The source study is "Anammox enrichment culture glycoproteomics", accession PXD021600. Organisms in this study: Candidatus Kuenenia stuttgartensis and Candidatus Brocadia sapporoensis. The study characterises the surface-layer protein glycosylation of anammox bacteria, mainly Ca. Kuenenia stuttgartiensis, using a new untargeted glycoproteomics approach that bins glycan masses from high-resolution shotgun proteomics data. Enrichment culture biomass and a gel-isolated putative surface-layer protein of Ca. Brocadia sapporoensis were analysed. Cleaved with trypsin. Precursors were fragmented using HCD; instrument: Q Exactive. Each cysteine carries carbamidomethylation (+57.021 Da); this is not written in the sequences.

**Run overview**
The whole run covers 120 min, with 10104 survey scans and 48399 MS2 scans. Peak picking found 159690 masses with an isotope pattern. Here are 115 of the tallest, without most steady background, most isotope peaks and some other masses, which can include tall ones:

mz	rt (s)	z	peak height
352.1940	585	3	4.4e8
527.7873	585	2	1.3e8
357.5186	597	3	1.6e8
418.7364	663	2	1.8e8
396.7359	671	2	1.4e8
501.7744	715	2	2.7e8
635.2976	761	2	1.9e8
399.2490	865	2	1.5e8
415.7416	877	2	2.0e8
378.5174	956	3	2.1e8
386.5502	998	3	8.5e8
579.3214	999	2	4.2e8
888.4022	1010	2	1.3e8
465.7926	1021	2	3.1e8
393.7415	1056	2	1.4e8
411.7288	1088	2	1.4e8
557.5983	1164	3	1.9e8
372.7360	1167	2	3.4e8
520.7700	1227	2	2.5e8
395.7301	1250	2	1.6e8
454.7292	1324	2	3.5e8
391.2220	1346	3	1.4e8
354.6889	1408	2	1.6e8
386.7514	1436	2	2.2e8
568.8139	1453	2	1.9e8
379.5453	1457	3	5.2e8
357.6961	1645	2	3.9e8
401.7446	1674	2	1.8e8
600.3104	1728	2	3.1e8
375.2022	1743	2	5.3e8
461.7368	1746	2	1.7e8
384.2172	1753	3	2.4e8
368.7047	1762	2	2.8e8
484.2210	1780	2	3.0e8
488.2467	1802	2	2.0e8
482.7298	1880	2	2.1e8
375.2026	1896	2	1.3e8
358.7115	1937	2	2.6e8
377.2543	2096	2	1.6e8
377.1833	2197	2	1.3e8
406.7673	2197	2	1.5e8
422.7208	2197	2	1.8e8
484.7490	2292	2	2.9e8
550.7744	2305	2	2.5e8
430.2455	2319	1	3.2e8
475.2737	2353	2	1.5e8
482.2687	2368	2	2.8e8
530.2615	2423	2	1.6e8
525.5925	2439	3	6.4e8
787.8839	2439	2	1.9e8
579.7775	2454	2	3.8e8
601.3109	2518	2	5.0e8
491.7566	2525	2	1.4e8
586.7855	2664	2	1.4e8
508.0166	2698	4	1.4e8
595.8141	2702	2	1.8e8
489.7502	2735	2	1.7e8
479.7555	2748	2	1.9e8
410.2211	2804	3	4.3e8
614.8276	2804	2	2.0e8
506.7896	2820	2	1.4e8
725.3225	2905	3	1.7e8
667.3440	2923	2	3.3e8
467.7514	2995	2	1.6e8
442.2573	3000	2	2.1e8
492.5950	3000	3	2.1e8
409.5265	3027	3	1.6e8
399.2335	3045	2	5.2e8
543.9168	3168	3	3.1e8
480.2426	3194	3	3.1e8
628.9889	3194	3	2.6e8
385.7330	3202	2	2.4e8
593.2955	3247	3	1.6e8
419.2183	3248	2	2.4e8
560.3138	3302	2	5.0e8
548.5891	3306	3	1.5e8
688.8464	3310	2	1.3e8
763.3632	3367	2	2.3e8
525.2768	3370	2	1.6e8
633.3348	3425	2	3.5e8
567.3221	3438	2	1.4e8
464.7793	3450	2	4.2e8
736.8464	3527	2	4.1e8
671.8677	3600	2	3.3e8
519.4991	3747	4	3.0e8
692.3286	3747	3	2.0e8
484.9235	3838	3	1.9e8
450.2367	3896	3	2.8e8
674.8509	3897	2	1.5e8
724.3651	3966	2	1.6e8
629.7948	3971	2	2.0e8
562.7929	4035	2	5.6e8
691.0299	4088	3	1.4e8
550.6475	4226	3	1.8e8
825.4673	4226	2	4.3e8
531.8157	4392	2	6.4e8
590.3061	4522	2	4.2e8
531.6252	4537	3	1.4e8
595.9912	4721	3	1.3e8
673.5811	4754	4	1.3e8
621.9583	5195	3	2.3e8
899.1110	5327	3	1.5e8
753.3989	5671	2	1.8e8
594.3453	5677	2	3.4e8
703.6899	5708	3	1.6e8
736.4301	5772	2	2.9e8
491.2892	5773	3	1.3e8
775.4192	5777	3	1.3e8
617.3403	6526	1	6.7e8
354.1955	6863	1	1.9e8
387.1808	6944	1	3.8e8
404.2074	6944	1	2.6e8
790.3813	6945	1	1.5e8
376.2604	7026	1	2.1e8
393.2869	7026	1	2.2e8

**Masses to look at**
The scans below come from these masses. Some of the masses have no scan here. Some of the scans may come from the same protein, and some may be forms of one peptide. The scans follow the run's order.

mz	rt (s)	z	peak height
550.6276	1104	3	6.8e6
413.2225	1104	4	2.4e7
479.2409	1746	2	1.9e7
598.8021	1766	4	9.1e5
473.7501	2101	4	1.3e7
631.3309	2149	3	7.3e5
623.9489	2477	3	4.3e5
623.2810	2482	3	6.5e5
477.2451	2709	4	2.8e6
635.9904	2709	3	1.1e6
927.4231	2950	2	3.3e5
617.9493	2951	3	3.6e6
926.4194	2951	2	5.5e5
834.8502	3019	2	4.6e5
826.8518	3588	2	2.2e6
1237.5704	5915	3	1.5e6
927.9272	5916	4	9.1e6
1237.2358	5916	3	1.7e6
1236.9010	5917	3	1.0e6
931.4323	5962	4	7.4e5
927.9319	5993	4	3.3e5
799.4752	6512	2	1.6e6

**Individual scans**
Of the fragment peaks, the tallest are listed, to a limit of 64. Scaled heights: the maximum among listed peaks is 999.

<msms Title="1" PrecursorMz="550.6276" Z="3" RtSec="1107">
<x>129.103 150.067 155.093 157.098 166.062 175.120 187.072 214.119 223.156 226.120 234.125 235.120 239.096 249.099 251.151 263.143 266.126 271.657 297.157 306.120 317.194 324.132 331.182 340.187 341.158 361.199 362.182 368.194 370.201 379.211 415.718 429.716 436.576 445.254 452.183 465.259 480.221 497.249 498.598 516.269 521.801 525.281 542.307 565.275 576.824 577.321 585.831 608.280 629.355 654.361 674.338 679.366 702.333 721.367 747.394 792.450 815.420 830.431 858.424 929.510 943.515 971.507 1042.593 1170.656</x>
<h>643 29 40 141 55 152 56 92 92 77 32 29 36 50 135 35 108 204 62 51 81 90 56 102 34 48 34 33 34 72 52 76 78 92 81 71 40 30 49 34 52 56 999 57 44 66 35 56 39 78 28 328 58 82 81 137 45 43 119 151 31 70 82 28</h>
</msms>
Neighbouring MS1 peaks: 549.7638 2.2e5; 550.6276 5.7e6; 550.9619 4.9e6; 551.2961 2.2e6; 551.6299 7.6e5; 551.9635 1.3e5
Fragment assignments: y1 +R 175.120, y3 +AA 317.194, y4 +Q 445.254, y5 +P 542.307, y5 2+ 271.657, y6 +H 679.366, y6 2+ 340.187, y7 +I 792.450, y8 +H 929.510, y8 2+ 465.259, y9 +I 1042.593, y9 2+ 521.801, y10 +Q 1170.656, y10 2+ 585.831, y11 2+ +H 654.361, y13 2+ +GE 747.394, y13 3+ 498.598, b2 +GV 157.098, b3 +G 214.119, b5 +EH 480.221, b6 +Q 608.280, b7 +I 721.367, b8 +H 858.424, b8 2+ 429.716, b9 +I 971.507, y5-NH3 525.281, y5-NH3 2+ 263.143, y10-NH3 2+ 577.321, a2 129.103, a8 830.431, a9 943.515, internal-GE 187.072, internal-IH-CO 223.156, internal-PQ 226.120, internal-HP 235.120, internal-IH 251.151, internal-HQ 266.126, internal-PQA 297.157, internal-GEH-H2O 306.120, internal-GEH 324.132, internal-PQAA 368.194, internal-HQI 379.211, internal-HQIH 516.269
Proposed peptides:
#1 GVGEHQIHIHPQAAR (0.99)

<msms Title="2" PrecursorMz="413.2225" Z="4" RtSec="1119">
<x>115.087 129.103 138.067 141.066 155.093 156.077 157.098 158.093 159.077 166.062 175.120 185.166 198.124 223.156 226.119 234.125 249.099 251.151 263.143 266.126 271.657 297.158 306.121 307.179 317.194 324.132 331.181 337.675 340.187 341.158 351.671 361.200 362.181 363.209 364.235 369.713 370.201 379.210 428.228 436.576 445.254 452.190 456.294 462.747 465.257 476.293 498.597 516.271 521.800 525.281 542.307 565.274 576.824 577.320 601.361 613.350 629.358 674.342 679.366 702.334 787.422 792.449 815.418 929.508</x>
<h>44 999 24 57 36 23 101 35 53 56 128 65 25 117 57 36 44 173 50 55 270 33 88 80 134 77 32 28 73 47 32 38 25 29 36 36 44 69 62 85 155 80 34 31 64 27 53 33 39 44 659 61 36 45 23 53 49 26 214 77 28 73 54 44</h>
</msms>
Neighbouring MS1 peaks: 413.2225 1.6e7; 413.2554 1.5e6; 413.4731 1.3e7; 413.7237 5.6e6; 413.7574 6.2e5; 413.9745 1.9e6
Same neutral mass as scan 1, in a different charge state and at about the same time. Shared peaks include that scan's y5 2+, y6, y6 2+, y7, y8, y8 2+, y9 2+ and y13 3+.
Fragment assignments: y1 +R 175.120, y3 +AA 317.194, y4 +Q 445.254, y5 +P 542.307, y5 2+ 271.657, y6 +H 679.366, y6 2+ 340.187, y7 +I 792.449, y8 +H 929.508, y8 2+ 465.257, y9 2+ +I 521.800, y11 3+ +HQ 436.576, y13 3+ +GE 498.597, b2 +GV 157.098, y1-NH3 158.093, y4-NH3 428.228, y5-NH3 525.281, y5-NH3 2+ 263.143, y10-NH3 2+ 577.320, a2 129.103, internal-PQ-CO 198.124, internal-IH-CO 223.156, internal-PQ 226.119, internal-IH 251.151, internal-HQ 266.126, internal-PQA 297.158, internal-GEH-H2O 306.121, internal-GEH 324.132, internal-IHI 364.235, internal-HQI 379.210, internal-GEHQ 452.190, internal-HQIH 516.271
Proposed peptides:
#1 GVGEHQIHIHPQAAR (0.99)

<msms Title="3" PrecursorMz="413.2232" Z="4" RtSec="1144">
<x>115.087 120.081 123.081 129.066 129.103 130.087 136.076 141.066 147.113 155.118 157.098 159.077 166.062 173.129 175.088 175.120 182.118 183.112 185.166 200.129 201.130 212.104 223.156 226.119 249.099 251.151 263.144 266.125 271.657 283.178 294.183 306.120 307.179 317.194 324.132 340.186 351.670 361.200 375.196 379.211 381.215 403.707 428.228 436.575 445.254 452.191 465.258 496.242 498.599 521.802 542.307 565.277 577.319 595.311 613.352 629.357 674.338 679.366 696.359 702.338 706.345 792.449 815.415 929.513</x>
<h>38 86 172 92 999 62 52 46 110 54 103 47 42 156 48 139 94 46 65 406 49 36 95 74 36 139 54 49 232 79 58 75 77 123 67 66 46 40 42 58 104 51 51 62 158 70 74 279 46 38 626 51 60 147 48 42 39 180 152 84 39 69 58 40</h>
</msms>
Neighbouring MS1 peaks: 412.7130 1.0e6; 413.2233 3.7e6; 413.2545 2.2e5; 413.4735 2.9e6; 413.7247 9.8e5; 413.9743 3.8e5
Same neutral mass as scan 1, in a different charge state. Shared peaks include scan 1's y5 2+, y6, y6 2+, y7, y8, y8 2+, y9 2+ and y13 3+.
Fragment assignments: y1 +R 175.120, y3 +AA 317.194, y4 +Q 445.254, y5 +P 542.307, y5 2+ 271.657, y6 +H 679.366, y6 2+ 340.186, y7 +I 792.449, y8 +H 929.513, y8 2+ 465.258, y9 2+ +I 521.802, y11 3+ +HQ 436.575, y13 3+ +GE 498.599, b2 +GV 157.098, y4-NH3 428.228, y5-NH3 2+ 263.144, y10-NH3 2+ 577.319, a2 129.103, internal-IH-CO 223.156, internal-PQ 226.119, internal-IH 251.151, internal-HQ 266.125, internal-GEH-H2O 306.120, internal-GEH 324.132, internal-HQI 379.211, internal-GEHQ 452.191
Proposed peptides:
#1 GVGEHQIHIHPQAAR (0.99)

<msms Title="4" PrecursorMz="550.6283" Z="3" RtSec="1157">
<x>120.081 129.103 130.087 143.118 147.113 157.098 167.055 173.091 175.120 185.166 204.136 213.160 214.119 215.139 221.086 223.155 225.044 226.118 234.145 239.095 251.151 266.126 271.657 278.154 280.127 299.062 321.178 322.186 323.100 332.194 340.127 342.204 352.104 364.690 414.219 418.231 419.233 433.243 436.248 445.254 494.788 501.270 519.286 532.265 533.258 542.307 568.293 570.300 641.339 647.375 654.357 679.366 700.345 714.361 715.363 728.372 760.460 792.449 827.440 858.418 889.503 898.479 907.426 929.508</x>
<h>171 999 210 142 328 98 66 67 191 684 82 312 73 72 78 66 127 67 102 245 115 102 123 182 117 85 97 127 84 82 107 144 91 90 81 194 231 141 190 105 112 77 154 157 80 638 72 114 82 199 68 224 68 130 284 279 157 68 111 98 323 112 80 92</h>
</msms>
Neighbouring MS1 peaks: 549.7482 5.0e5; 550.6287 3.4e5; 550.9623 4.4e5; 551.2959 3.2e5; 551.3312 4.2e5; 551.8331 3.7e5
The same neutral mass as scan 3, in a different charge state and at about the same time. The peaks in common include that scan's b2, y1, y4, y5, y5 2+, y6, y7 and y8.
Fragment assignments: y1 +R 175.120, y4 +QAA 445.254, y5 +P 542.307, y5 2+ 271.657, y6 +H 679.366, y7 +I 792.449, y8 +H 929.508, y11 2+ +HQI 654.357, b2 +GV 157.098, b3 +G 214.119, b8 858.418, a2 129.103
Proposed peptides:
#1 GVGEHQIHIHPQAAR (0.99)

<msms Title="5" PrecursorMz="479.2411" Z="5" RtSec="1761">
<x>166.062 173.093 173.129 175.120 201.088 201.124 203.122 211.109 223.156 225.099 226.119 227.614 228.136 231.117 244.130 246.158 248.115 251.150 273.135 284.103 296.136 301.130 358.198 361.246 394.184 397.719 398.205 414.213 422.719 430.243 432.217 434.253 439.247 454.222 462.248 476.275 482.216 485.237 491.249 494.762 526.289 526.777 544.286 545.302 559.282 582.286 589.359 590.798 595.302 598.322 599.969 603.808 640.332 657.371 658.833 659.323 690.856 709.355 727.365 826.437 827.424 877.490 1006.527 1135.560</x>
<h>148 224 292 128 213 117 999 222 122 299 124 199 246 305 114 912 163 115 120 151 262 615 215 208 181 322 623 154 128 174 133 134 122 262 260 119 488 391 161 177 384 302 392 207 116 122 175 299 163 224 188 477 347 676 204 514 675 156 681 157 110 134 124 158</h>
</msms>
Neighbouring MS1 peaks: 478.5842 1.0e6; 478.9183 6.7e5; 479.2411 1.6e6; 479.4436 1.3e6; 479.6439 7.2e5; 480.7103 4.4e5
Fragment assignments: y2 +GR[+14.0157] 246.158, y6 2+ 358.198, y7 2+ +E 422.719, y8 2+ +H 491.249, y10 2+ +QA 590.798, y11 2+ +V 640.332, y12 2+ +T 690.856, y16 3+ 599.969, b2 +HS 225.099, b3 +A 296.136, b4 +W 482.216, b5 +I 595.302, y10-NH3 2+ 582.286, a4 454.222
Proposed peptides:
#1 HSAWISSDKTVQAHETRPDGR[+14.0157] (0.45)
#2 HSAWISSDKTVQAHETR[+14.0157]PDGR (0.30)
#3 HSAWISSDKTVQAHETRPD[+14.0157]GR (0.05)
Same sequence; the site is what is uncertain.

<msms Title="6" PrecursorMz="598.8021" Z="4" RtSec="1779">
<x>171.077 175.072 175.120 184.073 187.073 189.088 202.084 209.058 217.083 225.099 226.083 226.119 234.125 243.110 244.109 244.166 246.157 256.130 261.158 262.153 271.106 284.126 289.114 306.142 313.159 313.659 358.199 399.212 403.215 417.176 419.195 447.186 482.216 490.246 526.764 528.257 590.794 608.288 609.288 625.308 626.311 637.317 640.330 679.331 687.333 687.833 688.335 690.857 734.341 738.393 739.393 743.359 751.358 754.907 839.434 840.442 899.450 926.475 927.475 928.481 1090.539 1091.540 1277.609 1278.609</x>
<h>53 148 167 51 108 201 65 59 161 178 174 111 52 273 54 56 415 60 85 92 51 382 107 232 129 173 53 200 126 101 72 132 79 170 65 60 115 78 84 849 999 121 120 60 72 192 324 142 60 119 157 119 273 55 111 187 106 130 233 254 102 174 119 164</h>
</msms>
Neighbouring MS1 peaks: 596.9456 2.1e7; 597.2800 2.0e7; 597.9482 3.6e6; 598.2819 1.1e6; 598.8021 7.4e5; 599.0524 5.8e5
Fragment assignments: y2 +GR[+14.0157] 246.157, y6 2+ 358.199, y9 2+ +AHE 526.764, y10 2+ +Q 590.794, y11 2+ +V 640.330, y12 2+ +T 690.857, y13 2+ +K 754.907, y16 2+ +SSD 899.450, b2 +HS 225.099, b4 +AW 482.216, b7-H2O 751.358
Proposed peptides:
#1 HSAWISSDKTVQAHETRPDGR[+14.0157] (0.55)
#2 HSAWISSDKTVQAHETR[+14.0157]PDGR (0.20)
Same sequence; the site is what is uncertain.

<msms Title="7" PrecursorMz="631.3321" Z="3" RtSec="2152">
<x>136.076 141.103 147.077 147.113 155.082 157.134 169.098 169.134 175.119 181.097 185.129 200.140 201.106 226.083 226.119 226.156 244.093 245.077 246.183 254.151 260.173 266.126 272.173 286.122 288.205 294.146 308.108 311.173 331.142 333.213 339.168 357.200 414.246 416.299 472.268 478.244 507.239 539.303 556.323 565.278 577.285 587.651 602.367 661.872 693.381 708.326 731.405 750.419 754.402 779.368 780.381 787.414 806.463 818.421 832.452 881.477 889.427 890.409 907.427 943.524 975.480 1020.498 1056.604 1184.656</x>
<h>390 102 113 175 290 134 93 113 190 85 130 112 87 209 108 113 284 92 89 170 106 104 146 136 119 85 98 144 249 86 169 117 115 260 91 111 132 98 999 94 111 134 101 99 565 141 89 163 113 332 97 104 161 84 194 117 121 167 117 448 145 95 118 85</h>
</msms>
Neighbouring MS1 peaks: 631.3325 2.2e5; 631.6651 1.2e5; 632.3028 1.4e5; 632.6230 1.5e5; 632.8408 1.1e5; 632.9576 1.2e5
Fragment assignments: y2 +AR[+14.0157] 260.173, y5 +PQA 556.323, y6 +H 693.381, y7 +I 806.463, y8 +H 943.524, y8 2+ 472.268, y9 +I 1056.604, y10 +Q 1184.656, y13 2+ +GEH 754.402, y15 2+ +GV 832.452, y16 3+ +P 587.651, b3 +MPG 286.122, b7 708.326, y5-NH3 539.303, a2 201.106, internal-PGV 254.151, internal-PGVG 311.173
Proposed peptides:
#1 MPGVGEHQIHIHPQAAR[+14.0157] (0.50)

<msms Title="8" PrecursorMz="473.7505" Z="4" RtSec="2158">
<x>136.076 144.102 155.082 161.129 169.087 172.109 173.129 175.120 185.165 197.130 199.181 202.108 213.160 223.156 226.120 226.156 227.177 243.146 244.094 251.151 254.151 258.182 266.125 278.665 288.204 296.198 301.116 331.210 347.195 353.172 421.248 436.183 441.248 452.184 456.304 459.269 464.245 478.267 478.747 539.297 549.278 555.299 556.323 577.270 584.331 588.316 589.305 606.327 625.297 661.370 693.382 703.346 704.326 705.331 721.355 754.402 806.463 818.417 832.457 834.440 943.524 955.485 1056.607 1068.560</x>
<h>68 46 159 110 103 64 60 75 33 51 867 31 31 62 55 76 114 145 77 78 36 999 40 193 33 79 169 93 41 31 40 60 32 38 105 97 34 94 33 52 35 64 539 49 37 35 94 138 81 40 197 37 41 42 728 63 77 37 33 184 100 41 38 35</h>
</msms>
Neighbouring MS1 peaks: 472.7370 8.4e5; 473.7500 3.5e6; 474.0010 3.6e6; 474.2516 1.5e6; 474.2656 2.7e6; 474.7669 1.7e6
Fragment assignments: y3 +AAR[+14.0157] 331.210, y4 +Q 459.269, y5 +P 556.323, y5 2+ 278.665, y6 +H 693.382, y6 2+ 347.195, y7 +I 806.463, y8 +H 943.524, y9 +I 1056.607, y11 2+ +HQ 661.370, y11 3+ 441.248, y13 2+ +GE 754.402, y15 3+ +GV 555.299, y1-NH3 172.109, y2-NH3 243.146, y5-NH3 539.297, internal-PGV 254.151
Proposed peptides:
#1 MPGVGEHQIHIHPQAAR[+14.0157] (0.80)

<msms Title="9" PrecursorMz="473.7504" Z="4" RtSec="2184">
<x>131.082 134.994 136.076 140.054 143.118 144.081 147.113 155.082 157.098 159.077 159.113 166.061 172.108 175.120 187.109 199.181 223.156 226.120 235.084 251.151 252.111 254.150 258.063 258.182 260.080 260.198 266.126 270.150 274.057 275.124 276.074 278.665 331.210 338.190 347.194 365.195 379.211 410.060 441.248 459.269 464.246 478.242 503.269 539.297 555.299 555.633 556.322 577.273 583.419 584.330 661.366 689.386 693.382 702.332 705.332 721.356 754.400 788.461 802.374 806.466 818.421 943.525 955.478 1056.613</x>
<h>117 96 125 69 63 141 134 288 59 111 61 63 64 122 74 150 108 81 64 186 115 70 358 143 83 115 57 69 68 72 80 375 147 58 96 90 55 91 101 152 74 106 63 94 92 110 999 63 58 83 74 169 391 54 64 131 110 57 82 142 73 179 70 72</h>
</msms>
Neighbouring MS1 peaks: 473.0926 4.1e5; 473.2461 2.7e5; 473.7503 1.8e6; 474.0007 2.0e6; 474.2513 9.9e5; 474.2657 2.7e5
Fragment assignments: y3 +AAR[+14.0157] 331.210, y4 +Q 459.269, y5 +P 556.322, y5 2+ 278.665, y6 +H 693.382, y6 2+ 347.194, y7 +I 806.466, y8 +H 943.525, y9 +I 1056.613, y11 2+ +HQ 661.366, y11 3+ 441.248, y13 2+ +GE 754.400, y13 3+ 503.269, y15 3+ +GV 555.299, y1-NH3 172.108, y5-NH3 539.297, y5-NH3 2+ 270.150, y10-NH3 2+ 584.330, internal-PG 155.082, internal-GV 157.098, internal-IH-CO 223.156, internal-PQ 226.120, internal-IH 251.151, internal-PGV 254.150, internal-HQ 266.126, internal-HQI 379.211, internal-PGVGEH 577.273, y15 3+ 13C 555.633
Proposed peptides:
#1 MPGVGEHQIHIHPQAAR[+14.0157] (0.65)

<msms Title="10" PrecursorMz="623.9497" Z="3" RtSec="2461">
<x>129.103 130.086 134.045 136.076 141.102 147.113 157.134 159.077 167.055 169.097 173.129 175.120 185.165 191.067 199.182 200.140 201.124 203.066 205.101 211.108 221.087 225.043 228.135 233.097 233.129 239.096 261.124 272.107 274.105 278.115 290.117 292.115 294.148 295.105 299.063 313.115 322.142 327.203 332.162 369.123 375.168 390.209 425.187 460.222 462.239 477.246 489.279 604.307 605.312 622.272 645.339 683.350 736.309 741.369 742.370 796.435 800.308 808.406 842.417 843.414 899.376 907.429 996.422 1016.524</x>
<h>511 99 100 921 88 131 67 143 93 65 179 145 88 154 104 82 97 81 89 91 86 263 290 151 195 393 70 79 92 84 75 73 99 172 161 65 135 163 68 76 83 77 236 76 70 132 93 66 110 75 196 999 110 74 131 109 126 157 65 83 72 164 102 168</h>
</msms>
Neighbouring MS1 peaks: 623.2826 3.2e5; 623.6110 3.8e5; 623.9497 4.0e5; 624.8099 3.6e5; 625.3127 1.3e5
Fragment assignments: y1 +K 147.113, y2 +M[+15.9949] 294.148, y3 +M 425.187, y6 +NCT 800.308, b2 +AK 200.140, b4 +YN 477.246, b6 +PA 645.339, b7 +Y 808.406, y1-H2O 129.103, y1-NH3 130.086, y4-CH4SO 462.239, y5-CH4SO 622.272, y6-CH4SO 736.309, y7-CH4SO 899.376, y8-CH4SO 996.422, b4-NH3 460.222, internal-PAY 332.162, internal-YNP 375.168, imm(Y) 136.076
Proposed peptides:
#1 AKYNPAYPYNCTMM[+15.9949]K as its M+2 isotope (0.90)
#2 AKYNPAYPYNCTM[+15.9949]MK as its M+2 isotope (0.05)
Same sequence; the site is what is uncertain.

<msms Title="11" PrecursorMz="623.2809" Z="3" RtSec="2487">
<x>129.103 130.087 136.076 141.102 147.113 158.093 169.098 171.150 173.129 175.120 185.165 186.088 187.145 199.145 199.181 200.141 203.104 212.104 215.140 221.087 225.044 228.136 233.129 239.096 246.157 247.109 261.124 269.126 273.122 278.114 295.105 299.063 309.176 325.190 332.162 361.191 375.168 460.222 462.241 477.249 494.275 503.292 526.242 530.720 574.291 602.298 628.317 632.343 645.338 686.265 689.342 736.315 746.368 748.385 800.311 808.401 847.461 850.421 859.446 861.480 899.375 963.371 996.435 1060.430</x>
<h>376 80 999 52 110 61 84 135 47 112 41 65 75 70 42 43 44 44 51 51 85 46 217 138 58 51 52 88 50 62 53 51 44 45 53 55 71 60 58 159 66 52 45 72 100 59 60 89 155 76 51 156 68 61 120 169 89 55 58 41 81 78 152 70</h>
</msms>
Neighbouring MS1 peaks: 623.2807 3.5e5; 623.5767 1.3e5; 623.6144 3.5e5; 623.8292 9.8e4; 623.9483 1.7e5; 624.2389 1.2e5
Fragment assignments: y1 +K 147.113, y4 +TMM[+15.9949] 526.242, y5 +C 686.265, y6 +N 800.311, y7 +Y 963.371, y8 +P 1060.430, y8 2+ 530.720, b2 +AK 200.141, b4 +YN 477.249, b5 +P 574.291, b6 +A 645.338, b7 +Y 808.401, y1-H2O 129.103, y1-NH3 130.087, y3-CH4SO 361.191, y4-CH4SO 462.241, y6-CH4SO 736.315, y7-CH4SO 899.375, y8-CH4SO 996.435, b4-NH3 460.222, b6-NH3 628.317, internal-PAY 332.162, internal-YNP 375.168, imm(Y) 136.076
Proposed peptides:
#1 AKYNPAYPYNCTMM[+15.9949]K (0.50)
#2 AKYNPAYPYNCTM[+15.9949]MK (0.45)
Same sequence; the site is what is uncertain.

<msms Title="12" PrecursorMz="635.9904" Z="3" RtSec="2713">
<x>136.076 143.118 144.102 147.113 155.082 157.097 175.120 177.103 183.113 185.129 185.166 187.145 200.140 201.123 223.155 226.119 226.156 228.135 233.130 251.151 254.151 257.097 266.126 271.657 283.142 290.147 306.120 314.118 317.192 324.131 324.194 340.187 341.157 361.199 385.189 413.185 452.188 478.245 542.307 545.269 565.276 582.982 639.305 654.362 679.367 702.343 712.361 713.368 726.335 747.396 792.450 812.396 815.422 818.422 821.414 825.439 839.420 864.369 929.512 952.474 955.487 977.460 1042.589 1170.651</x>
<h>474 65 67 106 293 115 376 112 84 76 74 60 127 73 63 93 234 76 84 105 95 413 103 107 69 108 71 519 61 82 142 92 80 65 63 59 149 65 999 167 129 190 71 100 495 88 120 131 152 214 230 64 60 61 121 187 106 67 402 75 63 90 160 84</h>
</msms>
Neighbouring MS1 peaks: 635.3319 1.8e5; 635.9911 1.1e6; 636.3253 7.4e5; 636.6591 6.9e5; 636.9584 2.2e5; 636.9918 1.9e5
Against scan 3, the neutral mass is about 256.09 Da heavier. Recurring here: scan 3's y1, y3, y5, y5 2+, y6, y6 2+, y7 and y8. Moved by the same mass: that scan's b2 to 413.185 (b4 here).
Fragment assignments: y1 +R 175.120, y3 +AA 317.192, y5 +PQ 542.307, y5 2+ 271.657, y6 +H 679.367, y6 2+ 340.187, y7 +I 792.450, y8 +H 929.512, y9 +I 1042.589, y10 +Q 1170.651, y11 2+ +H 654.362, y13 2+ +GE 747.396, y15 2+ +GV 825.439, y16 3+ +P 582.982, b2 +[+27.9949]-MP 257.097, b3 +G 314.118, b4 +V 413.185, b8 864.369, b9 +I 977.460, a4 385.189, internal-PG 155.082, internal-GV 157.097, internal-IH-CO 223.155, internal-PQ 226.119, internal-IH 251.151, internal-PGV 254.151, internal-HQ 266.126, internal-GEH-H2O 306.120, internal-GEH 324.131, internal-GEHQ 452.188
Proposed peptides:
#1 [+27.9949]-MPGVGEHQIHIHPQAAR (0.85)

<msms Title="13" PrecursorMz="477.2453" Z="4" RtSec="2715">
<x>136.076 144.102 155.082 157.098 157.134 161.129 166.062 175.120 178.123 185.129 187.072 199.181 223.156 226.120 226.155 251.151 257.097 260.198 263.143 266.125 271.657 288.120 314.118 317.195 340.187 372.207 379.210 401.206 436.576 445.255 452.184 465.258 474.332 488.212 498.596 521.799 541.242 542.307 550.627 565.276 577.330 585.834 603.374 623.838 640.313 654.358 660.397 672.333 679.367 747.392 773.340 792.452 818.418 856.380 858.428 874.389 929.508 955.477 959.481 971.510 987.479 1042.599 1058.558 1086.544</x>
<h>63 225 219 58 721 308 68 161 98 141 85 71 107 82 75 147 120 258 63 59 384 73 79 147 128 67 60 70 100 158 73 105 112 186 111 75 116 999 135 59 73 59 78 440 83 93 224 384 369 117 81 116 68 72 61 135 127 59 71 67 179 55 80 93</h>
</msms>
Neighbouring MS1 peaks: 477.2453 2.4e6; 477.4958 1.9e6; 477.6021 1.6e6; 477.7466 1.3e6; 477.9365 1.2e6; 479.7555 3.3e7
The same neutral mass as scan 12, in a different charge state and at about the same time. Shared peaks include that scan's y5 2+, y6, y6 2+, y7, y8, y9, y11 2+ and y13 2+.
Fragment assignments: y1 +R 175.120, y3 +AA 317.195, y4 +Q 445.255, y5 +P 542.307, y5 2+ 271.657, y6 +H 679.367, y6 2+ 340.187, y7 +I 792.452, y8 +H 929.508, y8 2+ 465.258, y9 +I 1042.599, y9 2+ 521.799, y10 2+ +Q 585.834, y11 2+ +H 654.358, y11 3+ 436.576, y13 2+ +GE 747.392, y13 3+ 498.596, y15 3+ +GV 550.627, b2 +[+27.9949]-MP 257.097, b3 +G 314.118, y5-NH3 2+ 263.143, internal-HQI 379.210
Proposed peptides:
#1 [+27.9949]-MPGVGEHQIHIHPQAAR (0.75)

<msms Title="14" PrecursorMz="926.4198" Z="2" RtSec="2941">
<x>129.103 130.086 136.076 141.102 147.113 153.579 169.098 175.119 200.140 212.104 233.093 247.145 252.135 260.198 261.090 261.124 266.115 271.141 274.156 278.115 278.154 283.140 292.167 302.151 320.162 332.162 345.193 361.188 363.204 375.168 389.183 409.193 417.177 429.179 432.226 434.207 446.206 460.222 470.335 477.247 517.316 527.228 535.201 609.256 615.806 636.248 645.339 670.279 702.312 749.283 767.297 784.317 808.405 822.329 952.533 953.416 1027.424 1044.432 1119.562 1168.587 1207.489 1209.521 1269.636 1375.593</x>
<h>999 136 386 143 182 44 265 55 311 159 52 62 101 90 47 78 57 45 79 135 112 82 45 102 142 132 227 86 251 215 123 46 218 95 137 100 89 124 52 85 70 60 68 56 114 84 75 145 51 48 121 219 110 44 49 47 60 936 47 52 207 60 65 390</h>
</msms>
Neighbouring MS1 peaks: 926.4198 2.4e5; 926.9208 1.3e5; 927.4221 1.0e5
Fragment assignments: y1 +K 147.113, y2 +M 278.154, y3 +M 409.193, y5 +CT 670.279, y6 +N 784.317, y8 +PY 1044.432, y9 +Y 1207.489, y11 +PA 1375.593, b2 +AK 200.140, b3 +Y 363.204, b4 +N 477.247, b6 +PA 645.339, b7 +Y 808.405, y1-H2O 129.103, y1-NH3 130.086, y2-NH3 261.124, y6-NH3 767.297, b3-H2O 345.193, b4-NH3 460.222, internal-PA-CO 141.102, internal-PA 169.098, internal-NP 212.104, internal-YN 278.115, internal-NPA 283.140, internal-KY 292.167, internal-PAY 332.162, internal-YNP 375.168, internal-YNPA 446.206, internal-PYNC 535.201, internal-PYNCT 636.248, imm(Y) 136.076
Proposed peptides:
#1 AKYNPAYPYNCTMMK (0.99)

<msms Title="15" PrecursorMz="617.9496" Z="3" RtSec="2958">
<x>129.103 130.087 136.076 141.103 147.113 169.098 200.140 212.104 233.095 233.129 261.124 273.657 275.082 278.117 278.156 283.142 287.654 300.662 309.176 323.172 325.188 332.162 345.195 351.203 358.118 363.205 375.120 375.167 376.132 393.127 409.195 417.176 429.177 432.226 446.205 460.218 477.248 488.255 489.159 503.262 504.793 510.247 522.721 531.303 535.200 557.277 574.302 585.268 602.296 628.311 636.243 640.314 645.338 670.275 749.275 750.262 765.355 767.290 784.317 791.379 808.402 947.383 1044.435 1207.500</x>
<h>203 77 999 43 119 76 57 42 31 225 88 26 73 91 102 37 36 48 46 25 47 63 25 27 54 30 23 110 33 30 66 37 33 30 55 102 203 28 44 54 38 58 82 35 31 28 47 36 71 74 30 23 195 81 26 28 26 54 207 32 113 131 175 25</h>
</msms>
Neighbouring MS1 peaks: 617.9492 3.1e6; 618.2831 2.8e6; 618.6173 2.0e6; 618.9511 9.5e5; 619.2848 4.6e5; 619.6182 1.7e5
The same neutral mass as scan 14, at another charge and at about the same time. Recurring here: scan 14's b7, y1, y2, y3, y5, y6, y8 and y9.
Fragment assignments: y1 +K 147.113, y2 +M 278.156, y3 +M 409.195, y4 +T 510.247, y5 +C 670.275, y6 +N 784.317, y7 +Y 947.383, y8 +P 1044.435, y8 2+ 522.721, y9 +Y 1207.500, b2 +AK 200.140, b3 +Y 363.205, b4 +N 477.248, b5 +P 574.302, b5 2+ 287.654, b6 +A 645.338, b6 2+ 323.172, b7 +Y 808.402, y1-H2O 129.103, y1-NH3 130.087, y2-NH3 261.124, y6-NH3 767.290, b3-H2O 345.195, b4-NH3 460.218, b5-NH3 557.277, b6-NH3 628.311, b7-NH3 791.379, internal-PA-CO 141.103, internal-PA 169.098, internal-NP 212.104, internal-TM 233.095, internal-NC 275.082, internal-YN 278.117, internal-NPA 283.142, internal-PAY 332.162, internal-NCT-H2O 358.118, internal-CTM-H2O 375.120, internal-YNP 375.167, internal-NCT 376.132, internal-CTM 393.127, internal-YNPA 446.205, internal-KYNP 503.262, internal-PYNC 535.200, internal-PYNCT 636.243, imm(Y) 136.076
Proposed peptides:
#1 AKYNPAYPYNCTMMK (0.99)

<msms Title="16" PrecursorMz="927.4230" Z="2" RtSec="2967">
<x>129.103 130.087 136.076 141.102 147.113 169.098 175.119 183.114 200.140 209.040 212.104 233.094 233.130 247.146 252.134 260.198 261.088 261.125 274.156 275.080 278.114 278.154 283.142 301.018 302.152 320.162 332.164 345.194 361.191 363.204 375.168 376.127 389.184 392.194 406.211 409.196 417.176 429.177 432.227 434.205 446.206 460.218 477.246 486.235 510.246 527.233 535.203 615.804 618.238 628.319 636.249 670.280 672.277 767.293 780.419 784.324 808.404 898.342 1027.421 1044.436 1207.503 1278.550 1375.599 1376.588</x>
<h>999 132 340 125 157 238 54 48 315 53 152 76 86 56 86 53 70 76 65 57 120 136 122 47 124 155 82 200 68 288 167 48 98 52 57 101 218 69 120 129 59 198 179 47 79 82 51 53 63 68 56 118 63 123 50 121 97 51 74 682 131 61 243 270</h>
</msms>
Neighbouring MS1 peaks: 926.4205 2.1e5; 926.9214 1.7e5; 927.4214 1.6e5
Fragment assignments: y1 +K 147.113, y2 +M 278.154, y3 +M 409.196, y4 +T 510.246, y5 +C 670.280, y6 +N 784.324, y8 +PY 1044.436, y9 +Y 1207.503, y10 +A 1278.550, y11 +P 1375.599, b2 +AK 200.140, b3 +Y 363.204, b4 +N 477.246, b7 +PAY 808.404, y1-H2O 129.103, y1-NH3 130.087, y2-NH3 261.125, y6-NH3 767.293, y8-NH3 1027.421, b2-NH3 183.114, b3-H2O 345.194, b4-NH3 460.218, b6-NH3 628.319, internal-PA-CO 141.102, internal-PA 169.098, internal-NP 212.104, internal-NC 275.080, internal-YN 278.114, internal-NPA 283.142, internal-PAY 332.164, internal-YNP 375.168, internal-KYN 406.211, internal-YNPA 446.206, internal-PYNC 535.203, internal-PYNCT 636.249, imm(Y) 136.076
Proposed peptides:
#1 AKYNPAYPYNCTMMK as its M+2 isotope (0.99)

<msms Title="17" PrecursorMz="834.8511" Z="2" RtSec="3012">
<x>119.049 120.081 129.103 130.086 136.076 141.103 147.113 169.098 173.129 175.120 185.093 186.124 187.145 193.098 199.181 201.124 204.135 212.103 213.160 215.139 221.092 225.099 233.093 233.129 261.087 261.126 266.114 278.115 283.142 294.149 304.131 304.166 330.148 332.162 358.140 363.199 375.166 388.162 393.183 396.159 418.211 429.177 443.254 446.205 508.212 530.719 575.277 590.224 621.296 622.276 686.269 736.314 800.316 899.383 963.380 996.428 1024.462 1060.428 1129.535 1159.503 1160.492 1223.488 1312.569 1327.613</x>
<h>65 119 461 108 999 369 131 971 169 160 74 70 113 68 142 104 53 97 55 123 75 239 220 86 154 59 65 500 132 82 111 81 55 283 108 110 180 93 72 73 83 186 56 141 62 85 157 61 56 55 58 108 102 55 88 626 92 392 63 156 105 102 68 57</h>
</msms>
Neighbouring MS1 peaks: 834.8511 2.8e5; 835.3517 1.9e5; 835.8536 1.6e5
Fragment assignments: y1 +K 147.113, y2 +M[+15.9949] 294.149, y5 +CTM 686.269, y6 +N 800.316, y7 +Y 963.380, y8 +P 1060.428, y8 2+ 530.719, y9 +Y 1223.488, b2 +YN 278.115, b3 +P 375.166, b4 +A 446.205, y1-H2O 129.103, y1-NH3 130.086, y6-CH4SO 736.314, y7-CH4SO 899.383, y8-CH4SO 996.428, y9-CH4SO 1159.503, b2-NH3 261.087, b3-NH3 358.140, b4-NH3 429.177, a4 418.211, internal-NPA 283.142, internal-PAY 332.162, imm(Y) 136.076
Proposed peptides:
#1 YNPAYPYNCTMM[+15.9949]K (0.90)
#2 YNPAYPYNCTM[+15.9949]MK (0.10)
Same sequence; the site is what is uncertain.

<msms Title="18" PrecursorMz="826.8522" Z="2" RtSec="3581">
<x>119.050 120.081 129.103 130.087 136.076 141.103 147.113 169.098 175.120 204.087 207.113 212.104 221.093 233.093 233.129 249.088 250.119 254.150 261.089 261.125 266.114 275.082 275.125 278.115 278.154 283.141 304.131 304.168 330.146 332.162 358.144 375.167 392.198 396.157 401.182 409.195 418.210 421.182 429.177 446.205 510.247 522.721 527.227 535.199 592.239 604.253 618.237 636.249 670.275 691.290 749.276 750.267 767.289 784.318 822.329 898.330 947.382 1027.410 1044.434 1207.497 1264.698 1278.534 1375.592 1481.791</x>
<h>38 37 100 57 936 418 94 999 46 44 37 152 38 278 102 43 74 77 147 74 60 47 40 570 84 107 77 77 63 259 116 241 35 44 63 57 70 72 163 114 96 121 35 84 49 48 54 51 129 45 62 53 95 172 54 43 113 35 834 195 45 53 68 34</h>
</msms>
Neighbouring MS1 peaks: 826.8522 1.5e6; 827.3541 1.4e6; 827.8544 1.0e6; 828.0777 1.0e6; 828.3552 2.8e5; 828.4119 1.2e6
Against scan 17, the neutral mass is about 16.00 Da lighter. Recurring here: scan 17's b2, b3, b4 and y1. Shifted by that mass: scan 17's y2 to 278.154, y5 to 670.275, y6 to 784.318, y7 to 947.382, y8 to 1044.434.
Fragment assignments: y1 +K 147.113, y2 +M 278.154, y3 +M 409.195, y4 +T 510.247, y5 +C 670.275, y6 +N 784.318, y7 +Y 947.382, y8 +P 1044.434, y8 2+ 522.721, y9 +Y 1207.497, y9 2+ 604.253, y10 +A 1278.534, y11 +P 1375.592, b2 +YN 278.115, b3 +P 375.167, b4 +A 446.205, y1-H2O 129.103, y1-NH3 130.087, y2-NH3 261.125, y6-NH3 767.289, y8-NH3 1027.410, b2-NH3 261.089, b3-NH3 358.144, b4-NH3 429.177, b5-NH3 592.239, a2 250.119, a4 418.210, internal-PA-CO 141.103, internal-PA 169.098, internal-NP 212.104, internal-NC 275.082, internal-NPA 283.141, internal-PAY 332.162, internal-PYNC 535.199, internal-PYNCT 636.249, imm(Y) 136.076
Proposed peptides:
#1 YNPAYPYNCTMMK (0.99)

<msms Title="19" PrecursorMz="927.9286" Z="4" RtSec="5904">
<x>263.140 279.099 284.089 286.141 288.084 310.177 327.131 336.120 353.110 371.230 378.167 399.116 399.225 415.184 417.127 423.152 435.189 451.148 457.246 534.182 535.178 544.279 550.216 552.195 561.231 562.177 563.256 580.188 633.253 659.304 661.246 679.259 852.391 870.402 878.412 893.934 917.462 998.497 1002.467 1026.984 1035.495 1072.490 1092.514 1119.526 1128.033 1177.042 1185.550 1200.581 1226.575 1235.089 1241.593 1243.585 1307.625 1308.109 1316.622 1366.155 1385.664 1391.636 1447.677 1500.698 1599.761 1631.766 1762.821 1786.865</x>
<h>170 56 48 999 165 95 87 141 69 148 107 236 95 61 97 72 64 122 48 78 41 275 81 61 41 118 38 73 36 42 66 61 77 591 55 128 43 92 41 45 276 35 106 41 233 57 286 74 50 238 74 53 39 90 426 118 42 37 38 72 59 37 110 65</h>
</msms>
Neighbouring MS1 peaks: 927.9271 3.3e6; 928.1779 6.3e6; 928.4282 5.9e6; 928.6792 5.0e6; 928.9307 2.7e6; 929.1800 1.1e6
Fragment assignments: y2 +YK 310.177, y3 +F 457.246, y4 +S 544.279, y5 +D 659.304, y7 +PN 870.402, y8 +K 998.497, y10 +GW 1241.593, y14 1786.865, y14 2+ 893.934, y17 2+ +PAD 1035.495, y18 2+ +N 1092.514, y19 2+ +A 1128.033, y20 2+ +D 1185.550, y21 2+ +V 1235.089, y22 2+ +Y 1316.622, y23 2+ +V 1366.155, y24 2+ +Y 1447.677, b3 +DLG 286.141, b4 +I 399.225, y7-H2O 852.391, y17-NH3 2+ 1026.984, y19-NH3 2+ 1119.526, y20-NH3 2+ 1177.042, y21-NH3 2+ 1226.575, y22-NH3 2+ 1308.109, a4 371.230, internal-YV 263.140, internal-DY 279.099, internal-DGD 288.084, internal-PND 327.131, internal-GDY 336.120, internal-DYV 378.167, internal-GIED 415.184, internal-EDGD 417.127, internal-GDYV 435.189, internal-DGDY 451.148, internal-PNDSF 561.231
Proposed peptides:
#1 DLGIEDGDYVYVDANPADRPYEGWKPNDSFYK (0.99)

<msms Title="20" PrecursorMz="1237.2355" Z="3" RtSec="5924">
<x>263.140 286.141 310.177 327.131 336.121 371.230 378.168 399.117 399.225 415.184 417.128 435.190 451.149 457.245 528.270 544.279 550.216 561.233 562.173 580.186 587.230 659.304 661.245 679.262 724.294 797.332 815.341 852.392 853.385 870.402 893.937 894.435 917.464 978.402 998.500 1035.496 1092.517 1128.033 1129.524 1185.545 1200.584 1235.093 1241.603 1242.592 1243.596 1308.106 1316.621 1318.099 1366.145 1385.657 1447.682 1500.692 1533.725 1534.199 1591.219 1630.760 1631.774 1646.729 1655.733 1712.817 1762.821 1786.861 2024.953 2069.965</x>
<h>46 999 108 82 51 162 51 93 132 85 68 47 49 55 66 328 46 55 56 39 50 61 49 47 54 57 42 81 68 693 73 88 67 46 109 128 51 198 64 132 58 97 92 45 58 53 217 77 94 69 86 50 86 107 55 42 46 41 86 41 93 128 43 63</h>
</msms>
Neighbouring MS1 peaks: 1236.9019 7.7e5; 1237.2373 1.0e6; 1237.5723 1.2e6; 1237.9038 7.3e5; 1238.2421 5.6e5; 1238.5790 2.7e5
Fragment assignments: y2 +YK 310.177, y3 +F 457.245, y4 +S 544.279, y5 +D 659.304, y7 +PN 870.402, y8 +K 998.500, y10 +GW 1241.603, y12 +YE 1533.725, y13 +P 1630.760, y14 +R 1786.861, y14 2+ 893.937, y17 +PAD 2069.965, y17 2+ 1035.496, y18 2+ +N 1092.517, y19 2+ +A 1128.033, y20 2+ +D 1185.545, y21 2+ +V 1235.093, y22 2+ +Y 1316.621, y23 2+ +V 1366.145, y24 2+ +Y 1447.682, y27 2+ +DGD 1591.219, y28 2+ +E 1655.733, b3 +DLG 286.141, b4 +I 399.225, b5 +E 528.270, b8 +DGD 815.341, b9 +Y 978.402, y6-H2O 2+ 378.168, y7-H2O 852.392, y7-NH3 853.385, y22-NH3 2+ 1308.106, y28-H2O 2+ 1646.729, b8-H2O 797.332, a4 371.230, internal-YV 263.140, internal-PND 327.131, internal-GDY 336.121, internal-GIED 415.184, internal-EDGD 417.128, internal-GDYV 435.190, internal-DGDY 451.149, internal-PNDSF 561.233, internal-PNDSFY 724.294, y14 2+ 13C 894.435, y13 13C 1631.774
Proposed peptides:
#1 DLGIEDGDYVYVDANPADRPYEGWKPNDSFYK as its M+1 isotope (0.99)

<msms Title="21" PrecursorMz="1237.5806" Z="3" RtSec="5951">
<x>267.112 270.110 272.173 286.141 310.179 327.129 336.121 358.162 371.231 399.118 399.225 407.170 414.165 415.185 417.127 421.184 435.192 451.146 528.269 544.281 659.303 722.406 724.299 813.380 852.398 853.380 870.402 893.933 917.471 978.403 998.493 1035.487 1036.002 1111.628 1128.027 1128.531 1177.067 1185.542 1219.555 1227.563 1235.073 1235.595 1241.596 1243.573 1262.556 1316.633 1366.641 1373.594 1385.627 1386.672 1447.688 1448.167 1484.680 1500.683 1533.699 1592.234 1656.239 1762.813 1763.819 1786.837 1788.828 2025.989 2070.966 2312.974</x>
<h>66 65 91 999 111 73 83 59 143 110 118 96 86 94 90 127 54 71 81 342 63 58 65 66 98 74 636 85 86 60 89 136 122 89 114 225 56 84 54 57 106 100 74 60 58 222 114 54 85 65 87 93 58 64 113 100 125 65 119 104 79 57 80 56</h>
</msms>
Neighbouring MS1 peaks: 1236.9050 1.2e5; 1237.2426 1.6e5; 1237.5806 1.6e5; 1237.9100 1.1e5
Fragment assignments: y2 +YK 310.179, y4 +SF 544.281, y5 +D 659.303, y7 +PN 870.402, y8 +K 998.493, y10 +GW 1241.596, y12 +YE 1533.699, y14 +RP 1786.837, y14 2+ 893.933, y17 2+ +PAD 1035.487, y19 2+ +AN 1128.027, y20 2+ +D 1185.542, y21 2+ +V 1235.073, y22 2+ +Y 1316.633, y24 2+ +YV 1447.688, b3 +DLG 286.141, b4 +I 399.225, b5 +E 528.269, b9 978.403, y7-H2O 852.398, y7-NH3 853.380, y31-NH3 2+ 1788.828, a4 371.231, internal-PND 327.129, internal-GDY 336.121, internal-IED 358.162, internal-PNDS 414.165, internal-GIED 415.185, internal-EDGD 417.127, internal-DGDY 451.146, internal-PNDSFY 724.299, y19 2+ 13C 1128.531
Proposed peptides:
#1 DLGIEDGDYVYVDANPADRPYEGWKPNDSFYK as its M+2 isotope (0.80)
#2 DLGIEDGDYVYVDAN[+0.9840]PADRPYEGWKPNDSFYK as its M+1 isotope (0.10)
The extra dalton could be deamidation or an isotope peak.

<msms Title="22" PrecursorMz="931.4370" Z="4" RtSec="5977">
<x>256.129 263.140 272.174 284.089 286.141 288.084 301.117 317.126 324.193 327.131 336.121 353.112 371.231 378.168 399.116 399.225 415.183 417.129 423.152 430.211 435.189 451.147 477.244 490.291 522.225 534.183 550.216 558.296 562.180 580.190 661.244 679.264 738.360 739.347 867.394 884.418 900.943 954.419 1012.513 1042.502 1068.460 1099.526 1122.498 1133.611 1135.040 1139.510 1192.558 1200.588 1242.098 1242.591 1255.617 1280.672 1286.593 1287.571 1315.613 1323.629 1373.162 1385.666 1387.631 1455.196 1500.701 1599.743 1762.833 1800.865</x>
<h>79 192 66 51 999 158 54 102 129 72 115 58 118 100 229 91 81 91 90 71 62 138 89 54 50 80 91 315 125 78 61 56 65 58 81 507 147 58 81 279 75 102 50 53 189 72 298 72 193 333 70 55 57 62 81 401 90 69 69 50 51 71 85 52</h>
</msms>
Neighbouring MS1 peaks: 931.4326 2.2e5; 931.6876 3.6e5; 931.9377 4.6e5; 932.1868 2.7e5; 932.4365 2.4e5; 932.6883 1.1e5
Fragment assignments: no ion series assigned
Proposed peptides: unknown

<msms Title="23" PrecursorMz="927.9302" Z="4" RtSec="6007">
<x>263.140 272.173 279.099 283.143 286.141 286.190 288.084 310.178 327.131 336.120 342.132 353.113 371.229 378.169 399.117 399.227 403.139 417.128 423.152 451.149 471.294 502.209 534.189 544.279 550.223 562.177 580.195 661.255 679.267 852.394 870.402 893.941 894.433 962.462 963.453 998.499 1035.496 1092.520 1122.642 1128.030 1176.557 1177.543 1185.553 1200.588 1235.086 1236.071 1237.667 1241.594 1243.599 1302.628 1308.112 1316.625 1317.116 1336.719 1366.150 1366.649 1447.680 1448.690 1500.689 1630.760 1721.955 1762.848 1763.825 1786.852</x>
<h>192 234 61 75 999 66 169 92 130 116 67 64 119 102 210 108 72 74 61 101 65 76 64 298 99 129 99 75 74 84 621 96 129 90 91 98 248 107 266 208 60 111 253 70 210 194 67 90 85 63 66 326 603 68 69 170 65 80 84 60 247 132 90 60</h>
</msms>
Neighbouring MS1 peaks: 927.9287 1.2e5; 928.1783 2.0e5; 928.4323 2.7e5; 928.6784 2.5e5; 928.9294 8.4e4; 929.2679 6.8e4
Same precursor as scan 19, but 2 min later. The peaks in common include scan 19's y17 2+, y18 2+, y19 2+, y20 2+, y21 2+, y22 2+, y23 2+ and y24 2+.
Fragment assignments: y2 +YK 310.178, y4 +SF 544.279, y7 +PND 870.402, y8 +K 998.499, y10 +GW 1241.594, y13 +PYE 1630.760, y14 +R 1786.852, y14 2+ 893.941, y17 2+ +PAD 1035.496, y18 2+ +N 1092.520, y19 2+ +A 1128.030, y20 2+ +D 1185.553, y21 2+ +V 1235.086, y22 2+ +Y 1316.625, y23 2+ +V 1366.150, y24 2+ +Y 1447.680, b3 +DLG 286.141, b4 +I 399.227, y6-H2O 2+ 378.169, y7-H2O 852.394, y20-H2O 2+ 1176.557, y22-NH3 2+ 1308.112, a4 371.229, internal-YV 263.140, internal-DY 279.099, internal-ANP 283.143, internal-DGD 288.084, internal-PND 327.131, internal-GDY 336.120, internal-EDGD 417.128, internal-DGDY 451.149, y22 2+ 13C 1317.116, y23 2+ 13C 1366.649
Proposed peptides:
#1 DLGIEDGDYVYVDANPADRPYEGWKPNDSFYK (0.99)

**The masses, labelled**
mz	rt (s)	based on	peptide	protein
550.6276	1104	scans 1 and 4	GVGEHQIHIHPQAAR	narG
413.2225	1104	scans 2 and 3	GVGEHQIHIHPQAAR	narG
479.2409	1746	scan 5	HSAWISSDKTVQAHETRPDGR[+14.0157] (only a guess)	narG, if the peptide is right
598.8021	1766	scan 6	HSAWISSDKTVQAHETRPDGR[+14.0157] (uncertain)	narG, if the peptide is right
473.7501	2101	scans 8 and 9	MPGVGEHQIHIHPQAAR[+14.0157] (uncertain)	narG, if the peptide is right
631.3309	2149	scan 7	MPGVGEHQIHIHPQAAR[+14.0157] (only a guess)	narG, if the peptide is right
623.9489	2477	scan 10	AKYNPAYPYNCTMM[+15.9949]K as its M+2 isotope (site uncertain)	narG
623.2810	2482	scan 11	AKYNPAYPYNCTMM[+15.9949]K (site uncertain)	narG
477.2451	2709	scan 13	[+27.9949]-MPGVGEHQIHIHPQAAR (uncertain)	narG, if the peptide is right
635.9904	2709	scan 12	[+27.9949]-MPGVGEHQIHIHPQAAR	narG
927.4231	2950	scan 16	AKYNPAYPYNCTMMK as its M+2 isotope	narG
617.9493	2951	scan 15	AKYNPAYPYNCTMMK	narG
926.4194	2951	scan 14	AKYNPAYPYNCTMMK	narG
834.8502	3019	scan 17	YNPAYPYNCTMM[+15.9949]K (site uncertain)	narG
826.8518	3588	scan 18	YNPAYPYNCTMMK	narG
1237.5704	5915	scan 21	DLGIEDGDYVYVDANPADRPYEGWKPNDSFYK as its M+2 isotope (uncertain)	narG
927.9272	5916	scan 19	DLGIEDGDYVYVDANPADRPYEGWKPNDSFYK	narG
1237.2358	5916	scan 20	DLGIEDGDYVYVDANPADRPYEGWKPNDSFYK as its M+1 isotope	narG
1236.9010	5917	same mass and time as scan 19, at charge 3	DLGIEDGDYVYVDANPADRPYEGWKPNDSFYK	narG
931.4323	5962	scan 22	unassigned	-
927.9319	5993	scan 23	DLGIEDGDYVYVDANPADRPYEGWKPNDSFYK	narG
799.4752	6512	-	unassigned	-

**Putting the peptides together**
- Scans 1, 2, 3, 4, 10, 11, 12, 14, 15, 16, 17, 18, 19, 20, 21 and 23: 5 peptides of Nitrite oxidoreductase subunit A (narG, Q1PZD8, Kuenenia stuttgartiensis). These scans cover residues 949-997 and 1005-1019 of its 1148 residues. Scans 5, 6, 7, 8, 9 and 13 may belong here too.